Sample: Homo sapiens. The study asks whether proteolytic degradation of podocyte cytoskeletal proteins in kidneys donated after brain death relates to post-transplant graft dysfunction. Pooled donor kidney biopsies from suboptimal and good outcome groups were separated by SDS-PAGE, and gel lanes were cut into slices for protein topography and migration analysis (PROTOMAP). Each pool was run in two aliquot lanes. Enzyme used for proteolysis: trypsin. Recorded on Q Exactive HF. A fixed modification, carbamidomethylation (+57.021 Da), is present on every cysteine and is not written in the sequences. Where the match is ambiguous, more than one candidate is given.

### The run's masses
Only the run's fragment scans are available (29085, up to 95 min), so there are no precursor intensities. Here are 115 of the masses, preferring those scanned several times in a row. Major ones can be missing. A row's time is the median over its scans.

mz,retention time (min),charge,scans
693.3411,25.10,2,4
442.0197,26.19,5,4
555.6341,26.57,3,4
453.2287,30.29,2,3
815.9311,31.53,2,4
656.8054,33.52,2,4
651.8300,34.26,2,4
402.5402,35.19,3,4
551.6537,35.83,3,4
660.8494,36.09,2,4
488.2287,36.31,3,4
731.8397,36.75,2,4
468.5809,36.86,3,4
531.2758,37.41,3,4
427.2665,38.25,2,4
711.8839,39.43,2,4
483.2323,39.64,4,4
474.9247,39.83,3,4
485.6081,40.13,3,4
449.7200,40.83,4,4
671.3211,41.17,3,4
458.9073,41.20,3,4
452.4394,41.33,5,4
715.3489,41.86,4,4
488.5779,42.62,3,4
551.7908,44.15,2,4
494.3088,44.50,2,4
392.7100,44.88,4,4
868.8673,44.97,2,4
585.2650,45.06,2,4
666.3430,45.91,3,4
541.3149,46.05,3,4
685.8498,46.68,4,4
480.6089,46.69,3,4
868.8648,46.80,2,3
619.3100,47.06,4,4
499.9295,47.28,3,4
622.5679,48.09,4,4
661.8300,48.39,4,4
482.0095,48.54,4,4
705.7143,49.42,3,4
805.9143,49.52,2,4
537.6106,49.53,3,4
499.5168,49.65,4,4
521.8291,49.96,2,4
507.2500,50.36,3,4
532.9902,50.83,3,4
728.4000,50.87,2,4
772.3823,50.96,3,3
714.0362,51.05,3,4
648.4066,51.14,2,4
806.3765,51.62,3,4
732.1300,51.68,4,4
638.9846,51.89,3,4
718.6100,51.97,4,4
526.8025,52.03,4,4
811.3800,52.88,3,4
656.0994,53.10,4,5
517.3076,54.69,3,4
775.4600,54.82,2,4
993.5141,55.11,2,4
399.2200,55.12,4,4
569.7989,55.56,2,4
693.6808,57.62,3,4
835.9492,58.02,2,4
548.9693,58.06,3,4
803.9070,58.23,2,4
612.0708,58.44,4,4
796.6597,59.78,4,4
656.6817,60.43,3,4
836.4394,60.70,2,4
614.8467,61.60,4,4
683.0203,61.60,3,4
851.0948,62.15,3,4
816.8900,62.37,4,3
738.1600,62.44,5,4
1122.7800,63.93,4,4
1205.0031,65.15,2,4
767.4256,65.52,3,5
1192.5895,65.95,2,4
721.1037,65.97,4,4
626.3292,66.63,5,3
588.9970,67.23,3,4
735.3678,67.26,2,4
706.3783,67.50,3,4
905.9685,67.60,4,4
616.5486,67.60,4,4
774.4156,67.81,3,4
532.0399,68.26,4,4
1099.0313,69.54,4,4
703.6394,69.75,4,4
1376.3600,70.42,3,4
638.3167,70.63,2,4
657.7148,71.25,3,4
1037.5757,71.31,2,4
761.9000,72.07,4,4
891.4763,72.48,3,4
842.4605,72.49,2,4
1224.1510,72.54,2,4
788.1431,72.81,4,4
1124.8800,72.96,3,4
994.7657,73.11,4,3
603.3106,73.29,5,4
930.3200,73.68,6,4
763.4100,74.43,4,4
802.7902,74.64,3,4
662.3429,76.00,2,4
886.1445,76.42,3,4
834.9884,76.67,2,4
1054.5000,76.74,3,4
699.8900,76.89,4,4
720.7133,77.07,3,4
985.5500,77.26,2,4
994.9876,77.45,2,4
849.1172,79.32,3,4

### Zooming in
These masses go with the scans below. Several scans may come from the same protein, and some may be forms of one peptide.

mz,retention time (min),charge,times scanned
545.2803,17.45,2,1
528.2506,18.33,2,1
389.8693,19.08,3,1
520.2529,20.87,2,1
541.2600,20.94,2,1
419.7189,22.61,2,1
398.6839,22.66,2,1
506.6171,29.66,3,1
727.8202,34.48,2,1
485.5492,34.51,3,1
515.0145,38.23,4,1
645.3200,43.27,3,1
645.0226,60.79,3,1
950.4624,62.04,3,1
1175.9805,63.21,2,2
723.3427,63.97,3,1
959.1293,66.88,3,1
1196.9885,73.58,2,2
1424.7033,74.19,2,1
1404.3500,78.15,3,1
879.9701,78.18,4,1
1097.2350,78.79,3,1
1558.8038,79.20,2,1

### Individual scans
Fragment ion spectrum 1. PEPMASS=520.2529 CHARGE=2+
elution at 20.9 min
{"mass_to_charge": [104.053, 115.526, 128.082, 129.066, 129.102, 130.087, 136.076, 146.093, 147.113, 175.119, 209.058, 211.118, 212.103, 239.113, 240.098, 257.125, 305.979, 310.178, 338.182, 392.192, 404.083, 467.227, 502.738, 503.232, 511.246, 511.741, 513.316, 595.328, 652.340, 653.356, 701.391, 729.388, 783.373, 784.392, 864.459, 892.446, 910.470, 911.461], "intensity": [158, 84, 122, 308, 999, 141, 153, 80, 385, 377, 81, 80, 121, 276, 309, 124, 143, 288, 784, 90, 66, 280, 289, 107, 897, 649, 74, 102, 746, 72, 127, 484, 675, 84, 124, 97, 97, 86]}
Fragment annotation: y1 175.119; y2 338.182; y3 467.227; y4 595.328; y5 652.340; y6 783.373; y6^2 392.192; b2 257.125; b2-H2O 239.113; b2-NH3 240.098; precursor-H2O^2 511.246; precursor-NH3^2 511.741; imm(M) 104.053; imm(Y) 136.076
Ranking:
1. QQMGKEYR - 99%
From: 14-3-3 protein beta/alpha (YWHAB, P31946)

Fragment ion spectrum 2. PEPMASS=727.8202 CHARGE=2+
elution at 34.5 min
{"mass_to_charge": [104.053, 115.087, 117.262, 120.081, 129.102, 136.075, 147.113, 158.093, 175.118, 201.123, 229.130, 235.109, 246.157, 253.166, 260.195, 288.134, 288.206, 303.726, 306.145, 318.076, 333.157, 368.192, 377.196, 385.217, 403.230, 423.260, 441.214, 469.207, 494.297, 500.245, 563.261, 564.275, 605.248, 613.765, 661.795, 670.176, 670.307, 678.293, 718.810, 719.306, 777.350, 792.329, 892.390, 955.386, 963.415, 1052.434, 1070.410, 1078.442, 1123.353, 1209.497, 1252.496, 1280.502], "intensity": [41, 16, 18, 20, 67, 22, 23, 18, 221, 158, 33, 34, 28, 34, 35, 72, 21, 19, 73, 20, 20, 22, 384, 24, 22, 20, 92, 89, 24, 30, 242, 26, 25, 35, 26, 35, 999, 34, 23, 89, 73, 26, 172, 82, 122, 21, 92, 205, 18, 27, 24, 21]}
Fragment annotation: y1 175.118; y2 246.157; y3 377.196; y5 563.261; y6 678.293; y7 792.329; y8 955.386; y9 1070.410; y10^2 613.765; y11^2 670.307; b3 385.217; b4 500.245; b6 777.350; b7 892.390; b8 963.415; b9 1078.442; b10 1209.497; b10^2 605.248; b11 1280.502; y1-NH3 158.093; y2-NH3 229.130; y11-NH3^2 661.795; b3-NH3 368.192; a2 201.123; precursor-H2O^2 718.810; precursor-NH3^2 719.306; imm(M) 104.053; imm(Y) 136.075
Ranking:
1. DIRDYNDADMAR - 99%
From: LRP chaperone MESD (MESD, Q14696)

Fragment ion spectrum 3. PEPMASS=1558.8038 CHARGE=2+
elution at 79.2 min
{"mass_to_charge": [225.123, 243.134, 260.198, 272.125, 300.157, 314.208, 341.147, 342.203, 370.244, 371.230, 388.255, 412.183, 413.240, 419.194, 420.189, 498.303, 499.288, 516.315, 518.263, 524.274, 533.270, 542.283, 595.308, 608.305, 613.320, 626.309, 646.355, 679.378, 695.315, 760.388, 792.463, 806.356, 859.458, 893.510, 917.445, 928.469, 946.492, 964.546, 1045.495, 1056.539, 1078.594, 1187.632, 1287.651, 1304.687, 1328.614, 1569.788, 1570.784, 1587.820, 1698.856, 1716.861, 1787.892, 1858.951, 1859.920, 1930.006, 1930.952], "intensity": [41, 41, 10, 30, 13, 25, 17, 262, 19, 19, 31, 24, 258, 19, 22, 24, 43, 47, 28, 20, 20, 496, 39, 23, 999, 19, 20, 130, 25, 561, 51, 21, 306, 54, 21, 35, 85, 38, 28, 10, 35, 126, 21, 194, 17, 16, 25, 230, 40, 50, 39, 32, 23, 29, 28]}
Fragment annotation: y2 260.198; y3 388.255; y4 516.315; y5 679.378; y6 792.463; y7 893.510; y8 964.546; y9 1078.594; y11 1304.687; y13 1587.820; y14 1716.861; y15 1787.892; y16 1858.951; b2 243.134; b3 342.203; b4 413.240; b5 542.283; b6 613.320; b7 760.388; b8 859.458; b9 946.492; b11 1187.632; y3-H2O 370.244; y3-NH3 371.230; y4-H2O 498.303; y4-NH3 499.288; y11-NH3 1287.651; y13-NH3 1570.784; y14-H2O 1698.856; b2-H2O 225.123; b5-H2O 524.274; b6-H2O 595.308; b10-H2O 1056.539; a3 314.208; internal AEA 272.125; internal VAE 300.157; internal PEN 341.147; internal PENA 412.183; internal AEAF 419.194; internal YQQ 420.189; internal LYQQ 533.270; internal PWPENA 695.315
Ranking:
1. [Acetyl]-SLVAEAFVSQIAAAEPWPENATLYQQLK - 99%
From: Metaxin-2 (MTX2, O75431)

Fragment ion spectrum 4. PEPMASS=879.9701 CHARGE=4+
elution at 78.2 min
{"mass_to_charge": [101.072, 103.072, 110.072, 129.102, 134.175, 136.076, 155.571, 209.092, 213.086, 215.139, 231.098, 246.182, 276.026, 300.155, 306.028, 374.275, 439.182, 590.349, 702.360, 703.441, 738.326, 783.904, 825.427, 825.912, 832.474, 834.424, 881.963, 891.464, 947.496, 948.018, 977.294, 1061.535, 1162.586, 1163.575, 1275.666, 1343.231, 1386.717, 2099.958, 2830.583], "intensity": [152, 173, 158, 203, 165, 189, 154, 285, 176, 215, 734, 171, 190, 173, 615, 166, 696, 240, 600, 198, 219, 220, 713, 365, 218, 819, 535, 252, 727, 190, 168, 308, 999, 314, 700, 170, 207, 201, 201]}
Fragment annotation: y2 246.182; y3 374.275; y5 590.349; y6 703.441; y7 832.474; y8 947.496; y9 1061.535; y10 1162.586; y11 1275.666; y12^2 702.360; y1-H2O 129.102; y12-NH3 1386.717; b2-NH3 209.092; b4-NH3 439.182; b7-NH3 738.326; b14-H2O^2 783.904; b15-H2O^2 834.424; b16-NH3^2 891.464; b17-NH3^2 948.018; a1 101.072; internal TE-H2O 213.086; internal TI 215.139; internal TE 231.098; internal LDA 300.155; imm(H) 110.072; imm(Y) 136.076
Ranking:
1. QPTELDALVFGHLYTILTTQLTNDELSEKVK - 90%
From: Metaxin-2 (MTX2, O75431)

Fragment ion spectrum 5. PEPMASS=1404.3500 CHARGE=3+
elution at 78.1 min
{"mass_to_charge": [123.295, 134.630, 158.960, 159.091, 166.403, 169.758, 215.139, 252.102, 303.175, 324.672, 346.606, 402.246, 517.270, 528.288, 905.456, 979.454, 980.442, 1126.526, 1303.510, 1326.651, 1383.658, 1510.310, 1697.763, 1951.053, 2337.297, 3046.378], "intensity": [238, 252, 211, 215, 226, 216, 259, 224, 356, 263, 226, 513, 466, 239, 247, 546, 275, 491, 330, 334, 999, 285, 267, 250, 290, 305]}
Fragment annotation: y2 303.175; y3 402.246; y4 517.270; y8 979.454; y9 1126.526; y11 1326.651; y12 1383.658; b2 215.139; b8-H2O 905.456; imm(W) 159.091
Ranking:
1. TLMMFVTVSGSPTEKETEEITSLWQGSLFNANYDVQR as its M+2 isotope - 60%
From: LRP chaperone MESD (MESD, Q14696), if the peptide is right

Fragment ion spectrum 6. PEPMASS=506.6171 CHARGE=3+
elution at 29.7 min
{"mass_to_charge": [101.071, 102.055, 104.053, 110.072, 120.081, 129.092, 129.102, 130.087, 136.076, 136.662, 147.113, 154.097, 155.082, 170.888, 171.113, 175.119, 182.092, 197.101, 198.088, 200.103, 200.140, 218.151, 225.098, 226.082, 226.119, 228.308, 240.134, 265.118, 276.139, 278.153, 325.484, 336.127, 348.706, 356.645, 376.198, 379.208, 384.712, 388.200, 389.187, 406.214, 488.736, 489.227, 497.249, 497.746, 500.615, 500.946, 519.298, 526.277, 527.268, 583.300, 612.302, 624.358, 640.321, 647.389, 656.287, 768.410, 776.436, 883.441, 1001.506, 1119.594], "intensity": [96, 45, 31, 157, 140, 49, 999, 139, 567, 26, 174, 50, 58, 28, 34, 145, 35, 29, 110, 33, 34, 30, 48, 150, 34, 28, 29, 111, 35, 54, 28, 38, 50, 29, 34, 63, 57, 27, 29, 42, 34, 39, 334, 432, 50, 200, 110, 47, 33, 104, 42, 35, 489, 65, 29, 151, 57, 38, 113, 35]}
Fragment annotation: y1 147.113; y2 278.153; y3 406.214; y4 519.298; y5 647.389; y6 776.436; y10^2 624.358; b2 200.103; y1-H2O 129.102; y1-NH3 130.087; y3-H2O 388.200; y3-NH3 389.187; b2-H2O 182.092; b6-NH3 612.302; a1 101.071; precursor-H2O^3 500.615; precursor-NH3^3 500.946; imm(E) 102.055; imm(M) 104.053
Ranking:
1. QAAKTEIEKLQMK - 99%
From: Proteasome subunit alpha type-3 (PSMA3, P25788)

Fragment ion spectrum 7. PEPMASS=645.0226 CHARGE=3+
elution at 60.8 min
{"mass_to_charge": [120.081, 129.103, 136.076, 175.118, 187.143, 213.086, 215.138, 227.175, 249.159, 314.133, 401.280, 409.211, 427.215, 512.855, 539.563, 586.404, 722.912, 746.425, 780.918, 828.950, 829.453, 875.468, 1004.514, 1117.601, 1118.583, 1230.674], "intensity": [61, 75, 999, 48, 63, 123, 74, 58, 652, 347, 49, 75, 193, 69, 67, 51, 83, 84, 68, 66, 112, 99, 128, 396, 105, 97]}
Fragment annotation: y5 586.404; y6 746.425; y7 875.468; y8 1004.514; y9 1117.601; y10 1230.674; y12^2 722.912; y14^2 828.950; y1-H2O 129.103; a2 249.159; internal TL-CO 187.143; internal PD 213.086; internal TL 215.138; internal LL 227.175; internal PDT 314.133; internal LPDT 427.215; imm(Y) 136.076; y14^2 13C 829.453
Ranking:
1. YLPDTLLLEECGLLRK - 99%
From: Catechol O-methyltransferase (COMT, P21964)

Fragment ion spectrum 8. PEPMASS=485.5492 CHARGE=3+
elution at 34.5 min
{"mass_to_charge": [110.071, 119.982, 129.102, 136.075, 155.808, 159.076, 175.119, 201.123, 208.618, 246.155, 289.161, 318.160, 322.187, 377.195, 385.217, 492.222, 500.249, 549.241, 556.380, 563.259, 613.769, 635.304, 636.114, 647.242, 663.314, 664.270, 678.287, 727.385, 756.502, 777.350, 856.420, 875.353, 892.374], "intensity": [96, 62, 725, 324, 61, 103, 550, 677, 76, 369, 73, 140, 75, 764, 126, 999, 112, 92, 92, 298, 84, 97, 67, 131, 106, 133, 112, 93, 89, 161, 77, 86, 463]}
The same neutral mass as scan 2, at another charge and at about the same time. The peaks in common include that scan's b6, b7, y1, y2, y3, y5, y6 and y10^2.
Fragment annotation: y1 175.119; y2 246.155; y3 377.195; y4 492.222; y5 563.259; y6 678.287; y10^2 613.769; b3 385.217; b4 500.249; b5 663.314; b6 777.350; b7 892.374; b7-NH3 875.353; a2 201.123; internal RDYN 549.241; imm(Y) 136.075
Ranking:
1. DIRDYNDADMAR - 99%
From: LRP chaperone MESD (MESD, Q14696)

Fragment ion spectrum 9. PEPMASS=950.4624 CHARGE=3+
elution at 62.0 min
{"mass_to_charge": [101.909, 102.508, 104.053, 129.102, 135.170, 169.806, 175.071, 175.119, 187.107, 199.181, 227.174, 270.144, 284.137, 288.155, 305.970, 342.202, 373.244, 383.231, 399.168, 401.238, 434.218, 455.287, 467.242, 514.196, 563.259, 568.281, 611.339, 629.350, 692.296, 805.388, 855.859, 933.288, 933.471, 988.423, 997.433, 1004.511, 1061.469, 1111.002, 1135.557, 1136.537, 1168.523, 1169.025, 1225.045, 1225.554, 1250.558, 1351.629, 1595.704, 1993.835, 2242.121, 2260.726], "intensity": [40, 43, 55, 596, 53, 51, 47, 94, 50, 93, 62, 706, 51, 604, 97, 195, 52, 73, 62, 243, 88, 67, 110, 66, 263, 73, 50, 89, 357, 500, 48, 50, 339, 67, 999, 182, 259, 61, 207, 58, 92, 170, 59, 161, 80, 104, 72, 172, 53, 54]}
Fragment annotation: y1 175.119; y3 434.218; y4 563.259; y5 692.296; y6 805.388; y7 933.471; y7^2 467.242; y8 1004.511; y9 1135.557; y9^2 568.281; y11 1351.629; y13 1595.704; y14^2 855.859; y16 1993.835; y16^2 997.433; y17^2 1061.469; y18^2 1111.002; y19^2 1168.523; b2 175.071; b3 288.155; b4 401.238; b6 629.350; y16-H2O^2 988.423; b3-H2O 270.144; b4-H2O 383.231; b6-H2O 611.339; a4 373.244; internal IL-CO 199.181; internal IL 227.174; internal PW 284.137; internal LLD 342.202; internal ILLD 455.287; imm(M) 104.053; y19^2 13C 1169.025
Ranking:
1. SSILLDVKPWDDETDMAKLEECVR - 99%
From: Elongation factor 1-beta (EEF1B2, P24534)

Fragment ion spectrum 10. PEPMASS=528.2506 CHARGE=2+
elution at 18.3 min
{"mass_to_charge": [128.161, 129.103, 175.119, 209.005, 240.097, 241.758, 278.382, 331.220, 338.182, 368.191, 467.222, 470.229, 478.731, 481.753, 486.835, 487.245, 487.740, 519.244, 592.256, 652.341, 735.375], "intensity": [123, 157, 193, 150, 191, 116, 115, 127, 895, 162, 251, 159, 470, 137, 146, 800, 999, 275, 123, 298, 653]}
Against scan 1, the neutral mass is about 16.00 Da heavier. Shared peaks include that scan's y1, y2, y3 and y5.
Fragment annotation: y1 175.119; y2 338.182; y3 467.222; y5 652.341; y6-CH4SO 735.375; b2-NH3 240.097; precursor-H2O^2 519.244
Ranking:
1. QQM[Oxidation]GKEYR - 99%
From: 14-3-3 protein beta/alpha (YWHAB, P31946)

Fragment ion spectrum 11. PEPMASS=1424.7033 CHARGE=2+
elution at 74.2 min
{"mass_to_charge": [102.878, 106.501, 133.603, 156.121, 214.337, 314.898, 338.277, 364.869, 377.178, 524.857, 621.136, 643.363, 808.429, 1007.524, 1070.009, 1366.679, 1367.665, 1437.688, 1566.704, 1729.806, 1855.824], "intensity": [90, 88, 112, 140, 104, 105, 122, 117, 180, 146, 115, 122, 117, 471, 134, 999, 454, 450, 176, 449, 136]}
Fragment annotation: y7 808.429; y9 1007.524; y12 1366.679; y13 1437.688; y15 1729.806; b3 377.178
Ranking:
1. YVNLGLCSLVYEAPFDAQASLYQAR - 90%
From: Mitochondrial import inner membrane translocase subunit Tim29 (TIMM29, Q9BSF4)

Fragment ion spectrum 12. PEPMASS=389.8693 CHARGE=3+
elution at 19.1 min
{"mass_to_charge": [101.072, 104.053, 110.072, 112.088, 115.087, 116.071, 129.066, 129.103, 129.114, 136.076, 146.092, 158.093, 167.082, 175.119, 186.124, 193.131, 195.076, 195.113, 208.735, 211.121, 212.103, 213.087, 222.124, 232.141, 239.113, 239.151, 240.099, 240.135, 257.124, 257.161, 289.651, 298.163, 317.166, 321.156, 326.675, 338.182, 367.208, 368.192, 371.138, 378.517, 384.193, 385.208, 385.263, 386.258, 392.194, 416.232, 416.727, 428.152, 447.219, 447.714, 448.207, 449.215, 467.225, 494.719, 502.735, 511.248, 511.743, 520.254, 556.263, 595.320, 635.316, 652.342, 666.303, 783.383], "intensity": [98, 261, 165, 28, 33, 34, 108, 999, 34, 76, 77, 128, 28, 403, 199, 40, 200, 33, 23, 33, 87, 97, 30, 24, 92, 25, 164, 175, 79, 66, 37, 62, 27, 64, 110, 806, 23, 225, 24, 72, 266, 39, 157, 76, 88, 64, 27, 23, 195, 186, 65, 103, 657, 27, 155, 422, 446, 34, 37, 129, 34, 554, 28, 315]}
Compared with scan 1, this peptide measures about 128.09 Da heavier. Shared peaks include that scan's y1, y2, y3, y4, y5, y6 and y6^2.
Fragment annotation: y1 175.119; y2 338.182; y3 467.225; y4 595.320; y4^2 298.163; y5 652.342; y5^2 326.675; y6 783.383; y6^2 392.194; y8^2 520.254; b2 257.161; y1-NH3 158.093; y2-NH3 321.156; y3-H2O 449.215; y4-NH3^2 289.651; y5-NH3 635.316; y7-H2O^2 447.219; y7-NH3^2 447.714; y8-H2O^2 511.248; y8-NH3^2 511.743; b2-H2O 239.151; b2-NH3 240.135; b3-H2O 367.208; b3-NH3 368.192; precursor-NH3^3 384.193; internal GK 186.124; internal QQ 257.124; internal MGK 317.166; imm(Q) 101.072; imm(M) 104.053; imm(R-NH3) 112.088; imm(R) 129.114; imm(Y) 136.076
Ranking:
1. KQQMGKEYR - 99%
From: 14-3-3 protein beta/alpha (YWHAB, P31946)

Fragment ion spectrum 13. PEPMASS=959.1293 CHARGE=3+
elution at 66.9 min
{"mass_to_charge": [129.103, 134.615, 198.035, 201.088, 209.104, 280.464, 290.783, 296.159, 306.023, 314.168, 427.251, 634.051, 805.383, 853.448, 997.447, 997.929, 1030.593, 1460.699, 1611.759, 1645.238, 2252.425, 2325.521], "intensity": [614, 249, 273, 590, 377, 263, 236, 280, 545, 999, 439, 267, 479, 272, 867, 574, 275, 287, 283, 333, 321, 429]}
Fragment annotation: y6 805.383; y16^2 997.447; b2 201.088; b3 314.168; b4 427.251; b3-H2O 296.159
Ranking:
1. [Delta:H(2)C(2)]-SSILLDVKPWDDETDMAKLEECVR - 35%
From: Elongation factor 1-beta (EEF1B2, P24534), if the peptide is right

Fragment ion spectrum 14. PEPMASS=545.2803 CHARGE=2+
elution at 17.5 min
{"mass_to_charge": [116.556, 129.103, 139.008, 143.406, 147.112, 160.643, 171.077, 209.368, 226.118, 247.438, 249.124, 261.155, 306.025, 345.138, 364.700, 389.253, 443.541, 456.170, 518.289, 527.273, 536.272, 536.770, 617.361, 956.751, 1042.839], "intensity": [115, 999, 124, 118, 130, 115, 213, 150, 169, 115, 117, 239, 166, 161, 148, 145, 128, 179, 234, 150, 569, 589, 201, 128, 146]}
Fragment annotation: y1 147.112; y2 261.155; y3 389.253; y4 518.289; y5 617.361; b3 345.138; y1-H2O 129.103; y6-NH3^2 364.700; b4-NH3 456.170; precursor-H2O^2 536.272; precursor-NH3^2 536.770
Ranking:
1. QSEQVEKNK - 99%
From: Clathrin light chain B (CLTB, P09497)

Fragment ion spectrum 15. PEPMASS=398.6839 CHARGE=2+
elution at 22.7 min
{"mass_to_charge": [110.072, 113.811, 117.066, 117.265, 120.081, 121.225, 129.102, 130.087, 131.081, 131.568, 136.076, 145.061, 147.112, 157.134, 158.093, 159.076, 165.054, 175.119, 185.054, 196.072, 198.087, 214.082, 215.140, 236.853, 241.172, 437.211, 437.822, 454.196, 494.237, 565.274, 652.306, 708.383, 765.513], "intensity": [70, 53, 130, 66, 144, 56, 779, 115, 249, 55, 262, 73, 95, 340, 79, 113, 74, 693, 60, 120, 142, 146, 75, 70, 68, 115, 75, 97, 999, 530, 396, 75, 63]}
Fragment annotation: y1 175.119; y3 437.211; y4 494.237; y5 565.274; y6 652.306; b2 145.061; y1-NH3 158.093; b3-H2O 214.082; a2 117.066; internal SA-CO 131.081; internal SA 159.076; imm(F) 120.081
Ranking:
1. GSSAGFDR - 99%
From: Proteasome subunit alpha type-6 (PSMA6, P60900)

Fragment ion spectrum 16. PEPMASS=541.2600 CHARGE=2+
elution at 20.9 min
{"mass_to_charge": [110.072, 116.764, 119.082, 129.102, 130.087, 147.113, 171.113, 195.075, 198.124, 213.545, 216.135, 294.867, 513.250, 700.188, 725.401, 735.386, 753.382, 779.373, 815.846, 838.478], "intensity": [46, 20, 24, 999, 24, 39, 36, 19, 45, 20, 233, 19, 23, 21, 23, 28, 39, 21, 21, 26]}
Fragment annotation: y1 147.113; y7 779.373; b2 216.135; y1-H2O 129.102; y1-NH3 130.087; b2-H2O 198.124
Ranking:
1. KSSSTAPEM[Oxidation]K - 90%
From: Transcription factor 20 (TCF20, Q9UGU0)

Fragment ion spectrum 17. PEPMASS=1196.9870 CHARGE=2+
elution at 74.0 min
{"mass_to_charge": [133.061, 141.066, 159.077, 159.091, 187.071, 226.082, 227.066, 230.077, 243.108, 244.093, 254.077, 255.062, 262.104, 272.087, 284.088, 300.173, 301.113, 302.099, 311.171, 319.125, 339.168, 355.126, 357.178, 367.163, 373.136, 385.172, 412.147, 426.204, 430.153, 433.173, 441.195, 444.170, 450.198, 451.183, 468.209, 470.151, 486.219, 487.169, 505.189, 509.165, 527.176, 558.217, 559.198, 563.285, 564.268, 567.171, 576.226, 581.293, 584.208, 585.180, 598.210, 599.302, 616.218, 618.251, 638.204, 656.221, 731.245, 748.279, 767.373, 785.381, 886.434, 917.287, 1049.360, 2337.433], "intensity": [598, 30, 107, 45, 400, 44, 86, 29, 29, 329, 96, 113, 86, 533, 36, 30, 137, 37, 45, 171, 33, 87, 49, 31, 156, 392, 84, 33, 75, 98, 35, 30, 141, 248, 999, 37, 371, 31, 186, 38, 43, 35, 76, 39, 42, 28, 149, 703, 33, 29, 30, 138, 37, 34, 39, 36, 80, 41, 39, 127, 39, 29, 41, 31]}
Fragment annotation: y1 133.061; y2 262.104; y3 319.125; y5 505.189; y6 576.226; y8 748.279; y11 1049.360; b2 272.087; b3 385.172; b4 486.219; b5 599.302; b6 785.381; b7 886.434; y3-H2O 301.113; y3-NH3 302.099; y4-H2O 430.153; y6-H2O 558.217; y6-NH3 559.198; y8-NH3 731.245; b2-H2O 254.077; b2-NH3 255.062; b3-H2O 367.163; b4-H2O 468.209; b5-H2O 581.293; b6-H2O 767.373; a2 244.093; a3 357.178; internal EG-CO 159.077; internal EG 187.071; internal NQ 243.108; internal LW 300.173; internal EGDA 373.136; imm(W) 159.091
Ranking:
1. [Acetyl]-DNLTLWTSENQGDEGDAGEGEN - 90%
From: 14-3-3 protein beta/alpha (YWHAB, P31946)

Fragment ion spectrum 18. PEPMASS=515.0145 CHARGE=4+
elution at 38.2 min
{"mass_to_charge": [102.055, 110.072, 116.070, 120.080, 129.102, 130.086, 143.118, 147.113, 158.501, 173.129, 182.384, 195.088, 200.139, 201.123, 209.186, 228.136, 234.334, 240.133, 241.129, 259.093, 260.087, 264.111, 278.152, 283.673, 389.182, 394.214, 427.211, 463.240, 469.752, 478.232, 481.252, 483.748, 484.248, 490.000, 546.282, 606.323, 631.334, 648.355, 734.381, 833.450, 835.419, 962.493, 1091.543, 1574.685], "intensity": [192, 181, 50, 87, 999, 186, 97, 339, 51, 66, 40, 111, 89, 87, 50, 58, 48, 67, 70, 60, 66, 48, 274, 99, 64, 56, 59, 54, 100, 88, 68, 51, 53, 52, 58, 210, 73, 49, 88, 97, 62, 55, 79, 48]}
Fragment annotation: y1 147.113; y2 278.152; y4 478.232; y5 606.323; y6 734.381; y7 833.450; y8 962.493; y9 1091.543; y9^2 546.282; y11^2 631.334; b2 200.139; b4 394.214; b5 481.252; b5^2 241.129; b9^2 427.211; b10^2 483.748; y1-H2O 129.102; y1-NH3 130.086; y3-H2O 389.182; b3-NH3 240.133; b3-H2O^2 120.080; b5-H2O 463.240; b9-H2O 835.419; internal SL-CO 173.129; internal GH 195.088; internal SL 201.123; internal VQ 228.136; internal EE 259.093; internal SDG 260.087; imm(E) 102.055; imm(H) 110.072; b10^2 13C 484.248
Ranking:
1. AKGHSLSDGLEEVQKAEMK - 99%
From: Metaxin-2 (MTX2, O75431)

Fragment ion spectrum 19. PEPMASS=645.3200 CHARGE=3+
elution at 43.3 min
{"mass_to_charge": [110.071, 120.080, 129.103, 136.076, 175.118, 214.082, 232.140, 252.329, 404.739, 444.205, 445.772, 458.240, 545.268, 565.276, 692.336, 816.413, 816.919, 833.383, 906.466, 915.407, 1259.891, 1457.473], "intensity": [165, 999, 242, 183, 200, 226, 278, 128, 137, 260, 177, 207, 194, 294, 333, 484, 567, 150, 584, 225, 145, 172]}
Fragment annotation: y1 175.118; y2 232.140; y4 458.240; y5 545.268; y6 692.336; y8 906.466; y14^2 816.413; b9 915.407; b11^2 565.276; b3-H2O 214.082; imm(H) 110.071; imm(F) 120.080; y14^2 13C 816.919
Ranking:
1. GSSAGFDRHITIFSPEGR - 99%
From: Proteasome subunit alpha type-6 (PSMA6, P60900)

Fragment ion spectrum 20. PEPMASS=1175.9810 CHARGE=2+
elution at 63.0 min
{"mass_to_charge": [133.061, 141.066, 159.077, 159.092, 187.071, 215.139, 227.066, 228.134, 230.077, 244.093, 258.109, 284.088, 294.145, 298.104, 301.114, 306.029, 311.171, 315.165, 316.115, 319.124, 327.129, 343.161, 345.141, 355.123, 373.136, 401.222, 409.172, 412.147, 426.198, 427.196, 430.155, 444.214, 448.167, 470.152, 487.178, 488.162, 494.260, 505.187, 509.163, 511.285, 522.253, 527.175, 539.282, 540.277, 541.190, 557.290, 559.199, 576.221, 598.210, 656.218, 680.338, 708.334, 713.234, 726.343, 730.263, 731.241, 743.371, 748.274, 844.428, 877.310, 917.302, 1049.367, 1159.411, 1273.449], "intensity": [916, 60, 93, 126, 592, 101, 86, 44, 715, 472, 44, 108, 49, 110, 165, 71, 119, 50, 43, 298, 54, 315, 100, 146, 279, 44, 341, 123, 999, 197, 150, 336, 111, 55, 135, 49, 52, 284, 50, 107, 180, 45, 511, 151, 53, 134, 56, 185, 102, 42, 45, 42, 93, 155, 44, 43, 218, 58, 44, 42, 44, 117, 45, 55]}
Relative to scan 17, the neutral mass is about 42.01 Da lighter. Shared peaks include scan 17's y1, y3, y5, y6, y8 and y11. Moved by the same mass: scan 17's b2 to 230.077, b3 to 343.161, b4 to 444.214, b5 to 557.290, b6 to 743.371.
Fragment annotation: y1 133.061; y3 319.124; y4 448.167; y5 505.187; y6 576.221; y8 748.274; y9 877.310; y11 1049.367; b2 230.077; b3 343.161; b4 444.214; b5 557.290; b6 743.371; b7 844.428; y2-H2O 244.093; y3-H2O 301.114; y4-H2O 430.155; y5-H2O 487.178; y5-NH3 488.162; y6-NH3 559.199; y8-H2O 730.263; y8-NH3 731.241; y12-H2O 1159.411; y13-H2O 1273.449; b4-H2O 426.198; b5-H2O 539.282; b6-NH3 726.343; a3 315.165; internal EG-CO 159.077; internal EG 187.071; internal LT 215.139; internal NL 228.134; internal AGE 258.109; internal EGE-H2O 298.104; internal EGE 316.115; internal EGDA 373.136; imm(W) 159.092
Ranking:
1. DNLTLWTSENQGDEGDAGEGEN - 99%
From: 14-3-3 protein beta/alpha (YWHAB, P31946)

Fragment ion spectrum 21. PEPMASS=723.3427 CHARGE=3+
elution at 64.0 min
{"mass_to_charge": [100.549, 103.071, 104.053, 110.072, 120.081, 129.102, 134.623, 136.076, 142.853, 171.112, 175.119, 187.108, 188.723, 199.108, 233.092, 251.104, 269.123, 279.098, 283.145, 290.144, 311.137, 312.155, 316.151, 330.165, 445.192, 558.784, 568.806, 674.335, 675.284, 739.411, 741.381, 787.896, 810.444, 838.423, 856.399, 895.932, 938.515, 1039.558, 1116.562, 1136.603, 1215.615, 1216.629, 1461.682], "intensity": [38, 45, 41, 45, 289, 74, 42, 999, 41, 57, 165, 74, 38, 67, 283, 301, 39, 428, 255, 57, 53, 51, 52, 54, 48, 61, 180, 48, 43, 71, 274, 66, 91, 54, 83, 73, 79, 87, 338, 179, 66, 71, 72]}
Fragment annotation: y1 175.119; y2 290.144; y5 741.381; y6 856.399; y8 1116.562; y8^2 558.784; y9 1215.615; y11 1461.682; y12^2 787.896; y13^2 838.423; y14^2 895.932; b2 279.098; a2 251.104; internal DTL-H2O 312.155; internal VDT 316.151; internal DTL 330.165; internal DTLD 445.192; imm(M) 104.053; imm(H) 110.072; imm(F) 120.081; imm(Y) 136.076; y9 13C 1216.629
Ranking:
1. YDVDTLDMVFLDHWKDR - 99%
From: Catechol O-methyltransferase (COMT, P21964)

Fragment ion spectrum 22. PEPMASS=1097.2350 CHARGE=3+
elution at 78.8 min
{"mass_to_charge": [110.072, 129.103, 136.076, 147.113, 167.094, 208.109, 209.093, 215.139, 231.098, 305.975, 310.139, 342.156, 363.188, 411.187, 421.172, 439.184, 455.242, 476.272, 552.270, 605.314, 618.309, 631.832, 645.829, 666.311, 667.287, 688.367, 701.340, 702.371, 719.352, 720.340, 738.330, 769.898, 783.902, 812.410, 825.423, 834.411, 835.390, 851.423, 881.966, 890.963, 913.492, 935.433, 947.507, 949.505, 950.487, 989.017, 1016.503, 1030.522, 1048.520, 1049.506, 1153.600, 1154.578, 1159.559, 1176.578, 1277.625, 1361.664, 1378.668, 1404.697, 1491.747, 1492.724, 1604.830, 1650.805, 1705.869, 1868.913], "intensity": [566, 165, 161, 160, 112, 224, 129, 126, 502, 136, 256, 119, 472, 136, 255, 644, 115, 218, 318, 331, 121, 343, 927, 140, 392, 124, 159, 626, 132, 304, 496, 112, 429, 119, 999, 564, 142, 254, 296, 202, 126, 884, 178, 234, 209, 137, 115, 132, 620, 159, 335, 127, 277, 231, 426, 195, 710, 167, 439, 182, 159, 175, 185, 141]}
Compared with scan 4, the neutral mass is about 227.17 Da lighter. Moved by the same mass: that scan's y3 to 147.113 (y1 here), y5 to 363.188 (y3 here), y6 to 476.272 (y4 here), y7 to 605.314 (y5 here), y8 to 720.340 (y6 here).
Fragment annotation: y1 147.113; y3 363.188; y4 476.272; y5 605.314; y6 720.340; y8 935.433; y9 1048.520; y10 1176.578; y11 1277.625; y12 1378.668; y13 1491.747; y14 1604.830; y15 1705.869; y1-H2O 129.103; y10-NH3 1159.559; b2-H2O 208.109; b2-NH3 209.093; b3-NH3 310.139; b4-NH3 439.184; b5-NH3 552.270; b6-H2O 666.311; b6-NH3 667.287; b7-NH3 738.330; b8-NH3 851.423; b9-H2O 949.505; b9-NH3 950.487; b11-H2O 1153.600; b11-NH3 1154.578; b12-H2O^2 645.829; b13-NH3 1404.697; b13-H2O^2 702.371; b14-H2O^2 783.902; b16-H2O^2 890.963; b17-H2O^2 947.507; internal TI 215.139; internal TE 231.098; internal FGH 342.156; internal FGHL 455.242; imm(H) 110.072; imm(Y) 136.076
Ranking:
1. QPTELDALVFGHLYTILTTQLTNDELSEK - 99%
From: Metaxin-2 (MTX2, O75431)

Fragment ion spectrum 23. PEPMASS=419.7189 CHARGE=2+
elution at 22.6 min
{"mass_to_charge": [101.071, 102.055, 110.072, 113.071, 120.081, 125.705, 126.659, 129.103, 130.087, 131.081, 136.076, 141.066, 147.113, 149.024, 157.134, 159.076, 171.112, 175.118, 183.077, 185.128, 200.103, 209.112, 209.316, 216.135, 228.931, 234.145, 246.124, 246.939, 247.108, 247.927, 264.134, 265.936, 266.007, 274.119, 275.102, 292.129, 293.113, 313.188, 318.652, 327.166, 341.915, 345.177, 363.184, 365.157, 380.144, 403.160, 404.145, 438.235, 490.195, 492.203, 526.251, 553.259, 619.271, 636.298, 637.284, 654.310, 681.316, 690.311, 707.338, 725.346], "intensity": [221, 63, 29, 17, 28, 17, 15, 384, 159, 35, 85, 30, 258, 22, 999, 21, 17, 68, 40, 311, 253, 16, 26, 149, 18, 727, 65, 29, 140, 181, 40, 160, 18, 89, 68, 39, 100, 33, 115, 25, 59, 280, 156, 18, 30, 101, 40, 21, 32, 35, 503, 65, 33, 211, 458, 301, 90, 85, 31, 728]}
Fragment annotation: y1 147.113; y2 234.145; y3 363.184; y4 526.251; y5 654.310; y6 725.346; b2 185.128; b3 313.188; y1-H2O 129.103; y1-NH3 130.087; y2-H2O 216.135; y3-H2O 345.177; y5-H2O 636.298; y5-NH3 637.284; y5-H2O^2 318.652; y6-H2O 707.338; a2 157.134; internal AQ 200.103; internal QY-CO 264.134; internal YE-H2O 275.102; internal QY 292.129; internal YE 293.113; internal YES 380.144; imm(Q) 101.071; imm(E) 102.055; imm(Y) 136.076
Ranking:
1. LAQYESK - 99%
From: Elongation factor 1-beta (EEF1B2, P24534)

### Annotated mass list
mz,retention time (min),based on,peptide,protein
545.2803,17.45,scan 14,QSEQVEKNK,CLTB
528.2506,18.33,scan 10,QQM[Oxidation]GKEYR,YWHAB
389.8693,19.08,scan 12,KQQMGKEYR,YWHAB
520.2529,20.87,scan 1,QQMGKEYR,YWHAB
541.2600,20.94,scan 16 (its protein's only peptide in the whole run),KSSSTAPEM[Oxidation]K,TCF20 (rests on one peptide)
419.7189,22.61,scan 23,LAQYESK,EEF1B2
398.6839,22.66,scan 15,GSSAGFDR,PSMA6
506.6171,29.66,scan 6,QAAKTEIEKLQMK,PSMA3
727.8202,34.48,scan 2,DIRDYNDADMAR,MESD
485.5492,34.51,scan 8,DIRDYNDADMAR,MESD
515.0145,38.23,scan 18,AKGHSLSDGLEEVQKAEMK,MTX2
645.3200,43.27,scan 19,GSSAGFDRHITIFSPEGR,PSMA6
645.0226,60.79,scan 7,YLPDTLLLEECGLLRK,COMT
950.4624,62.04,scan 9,SSILLDVKPWDDETDMAKLEECVR,EEF1B2
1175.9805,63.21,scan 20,DNLTLWTSENQGDEGDAGEGEN,YWHAB
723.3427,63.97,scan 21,YDVDTLDMVFLDHWKDR,COMT
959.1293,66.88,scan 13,[Delta:H(2)C(2)]-SSILLDVKPWDDETDMAKLEECVR (only a guess),"EEF1B2, if the peptide is right"
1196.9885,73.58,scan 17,[Acetyl]-DNLTLWTSENQGDEGDAGEGEN,YWHAB
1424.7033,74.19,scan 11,YVNLGLCSLVYEAPFDAQASLYQAR,TIMM29
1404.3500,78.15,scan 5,TLMMFVTVSGSPTEKETEEITSLWQGSLFNANYDVQR as its M+2 isotope (uncertain),"MESD, if the peptide is right"
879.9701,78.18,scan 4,QPTELDALVFGHLYTILTTQLTNDELSEKVK,MTX2
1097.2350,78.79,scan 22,QPTELDALVFGHLYTILTTQLTNDELSEK,MTX2
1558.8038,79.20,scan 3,[Acetyl]-SLVAEAFVSQIAAAEPWPENATLYQQLK,MTX2

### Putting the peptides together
- Scans 1, 10, 12, 17 and 20: 3 peptides of 14-3-3 protein beta/alpha (YWHAB, P31946). These scans cover residues 77-85 and 225-246 of its 246 residues.
- Scans 3, 4, 18 and 22: 4 peptides of Metaxin-2 (MTX2, O75431). These scans cover residues 2-29, 94-112 and 207-237 of its 263 residues.
- Scans 7 and 21: 2 peptides of Catechol O-methyltransferase (COMT, P21964). These scans cover residues 180-212 of its 271 residues.
- Scans 9 and 23: 2 peptides of Elongation factor 1-beta (EEF1B2, P24534). These scans cover residues 123-129 and 140-163 of its 225 residues. Scan 13 may belong here too.
- Scans 15 and 19: 2 peptides of Proteasome subunit alpha type-6 (PSMA6, P60900). These scans cover residues 4-21 of its 246 residues.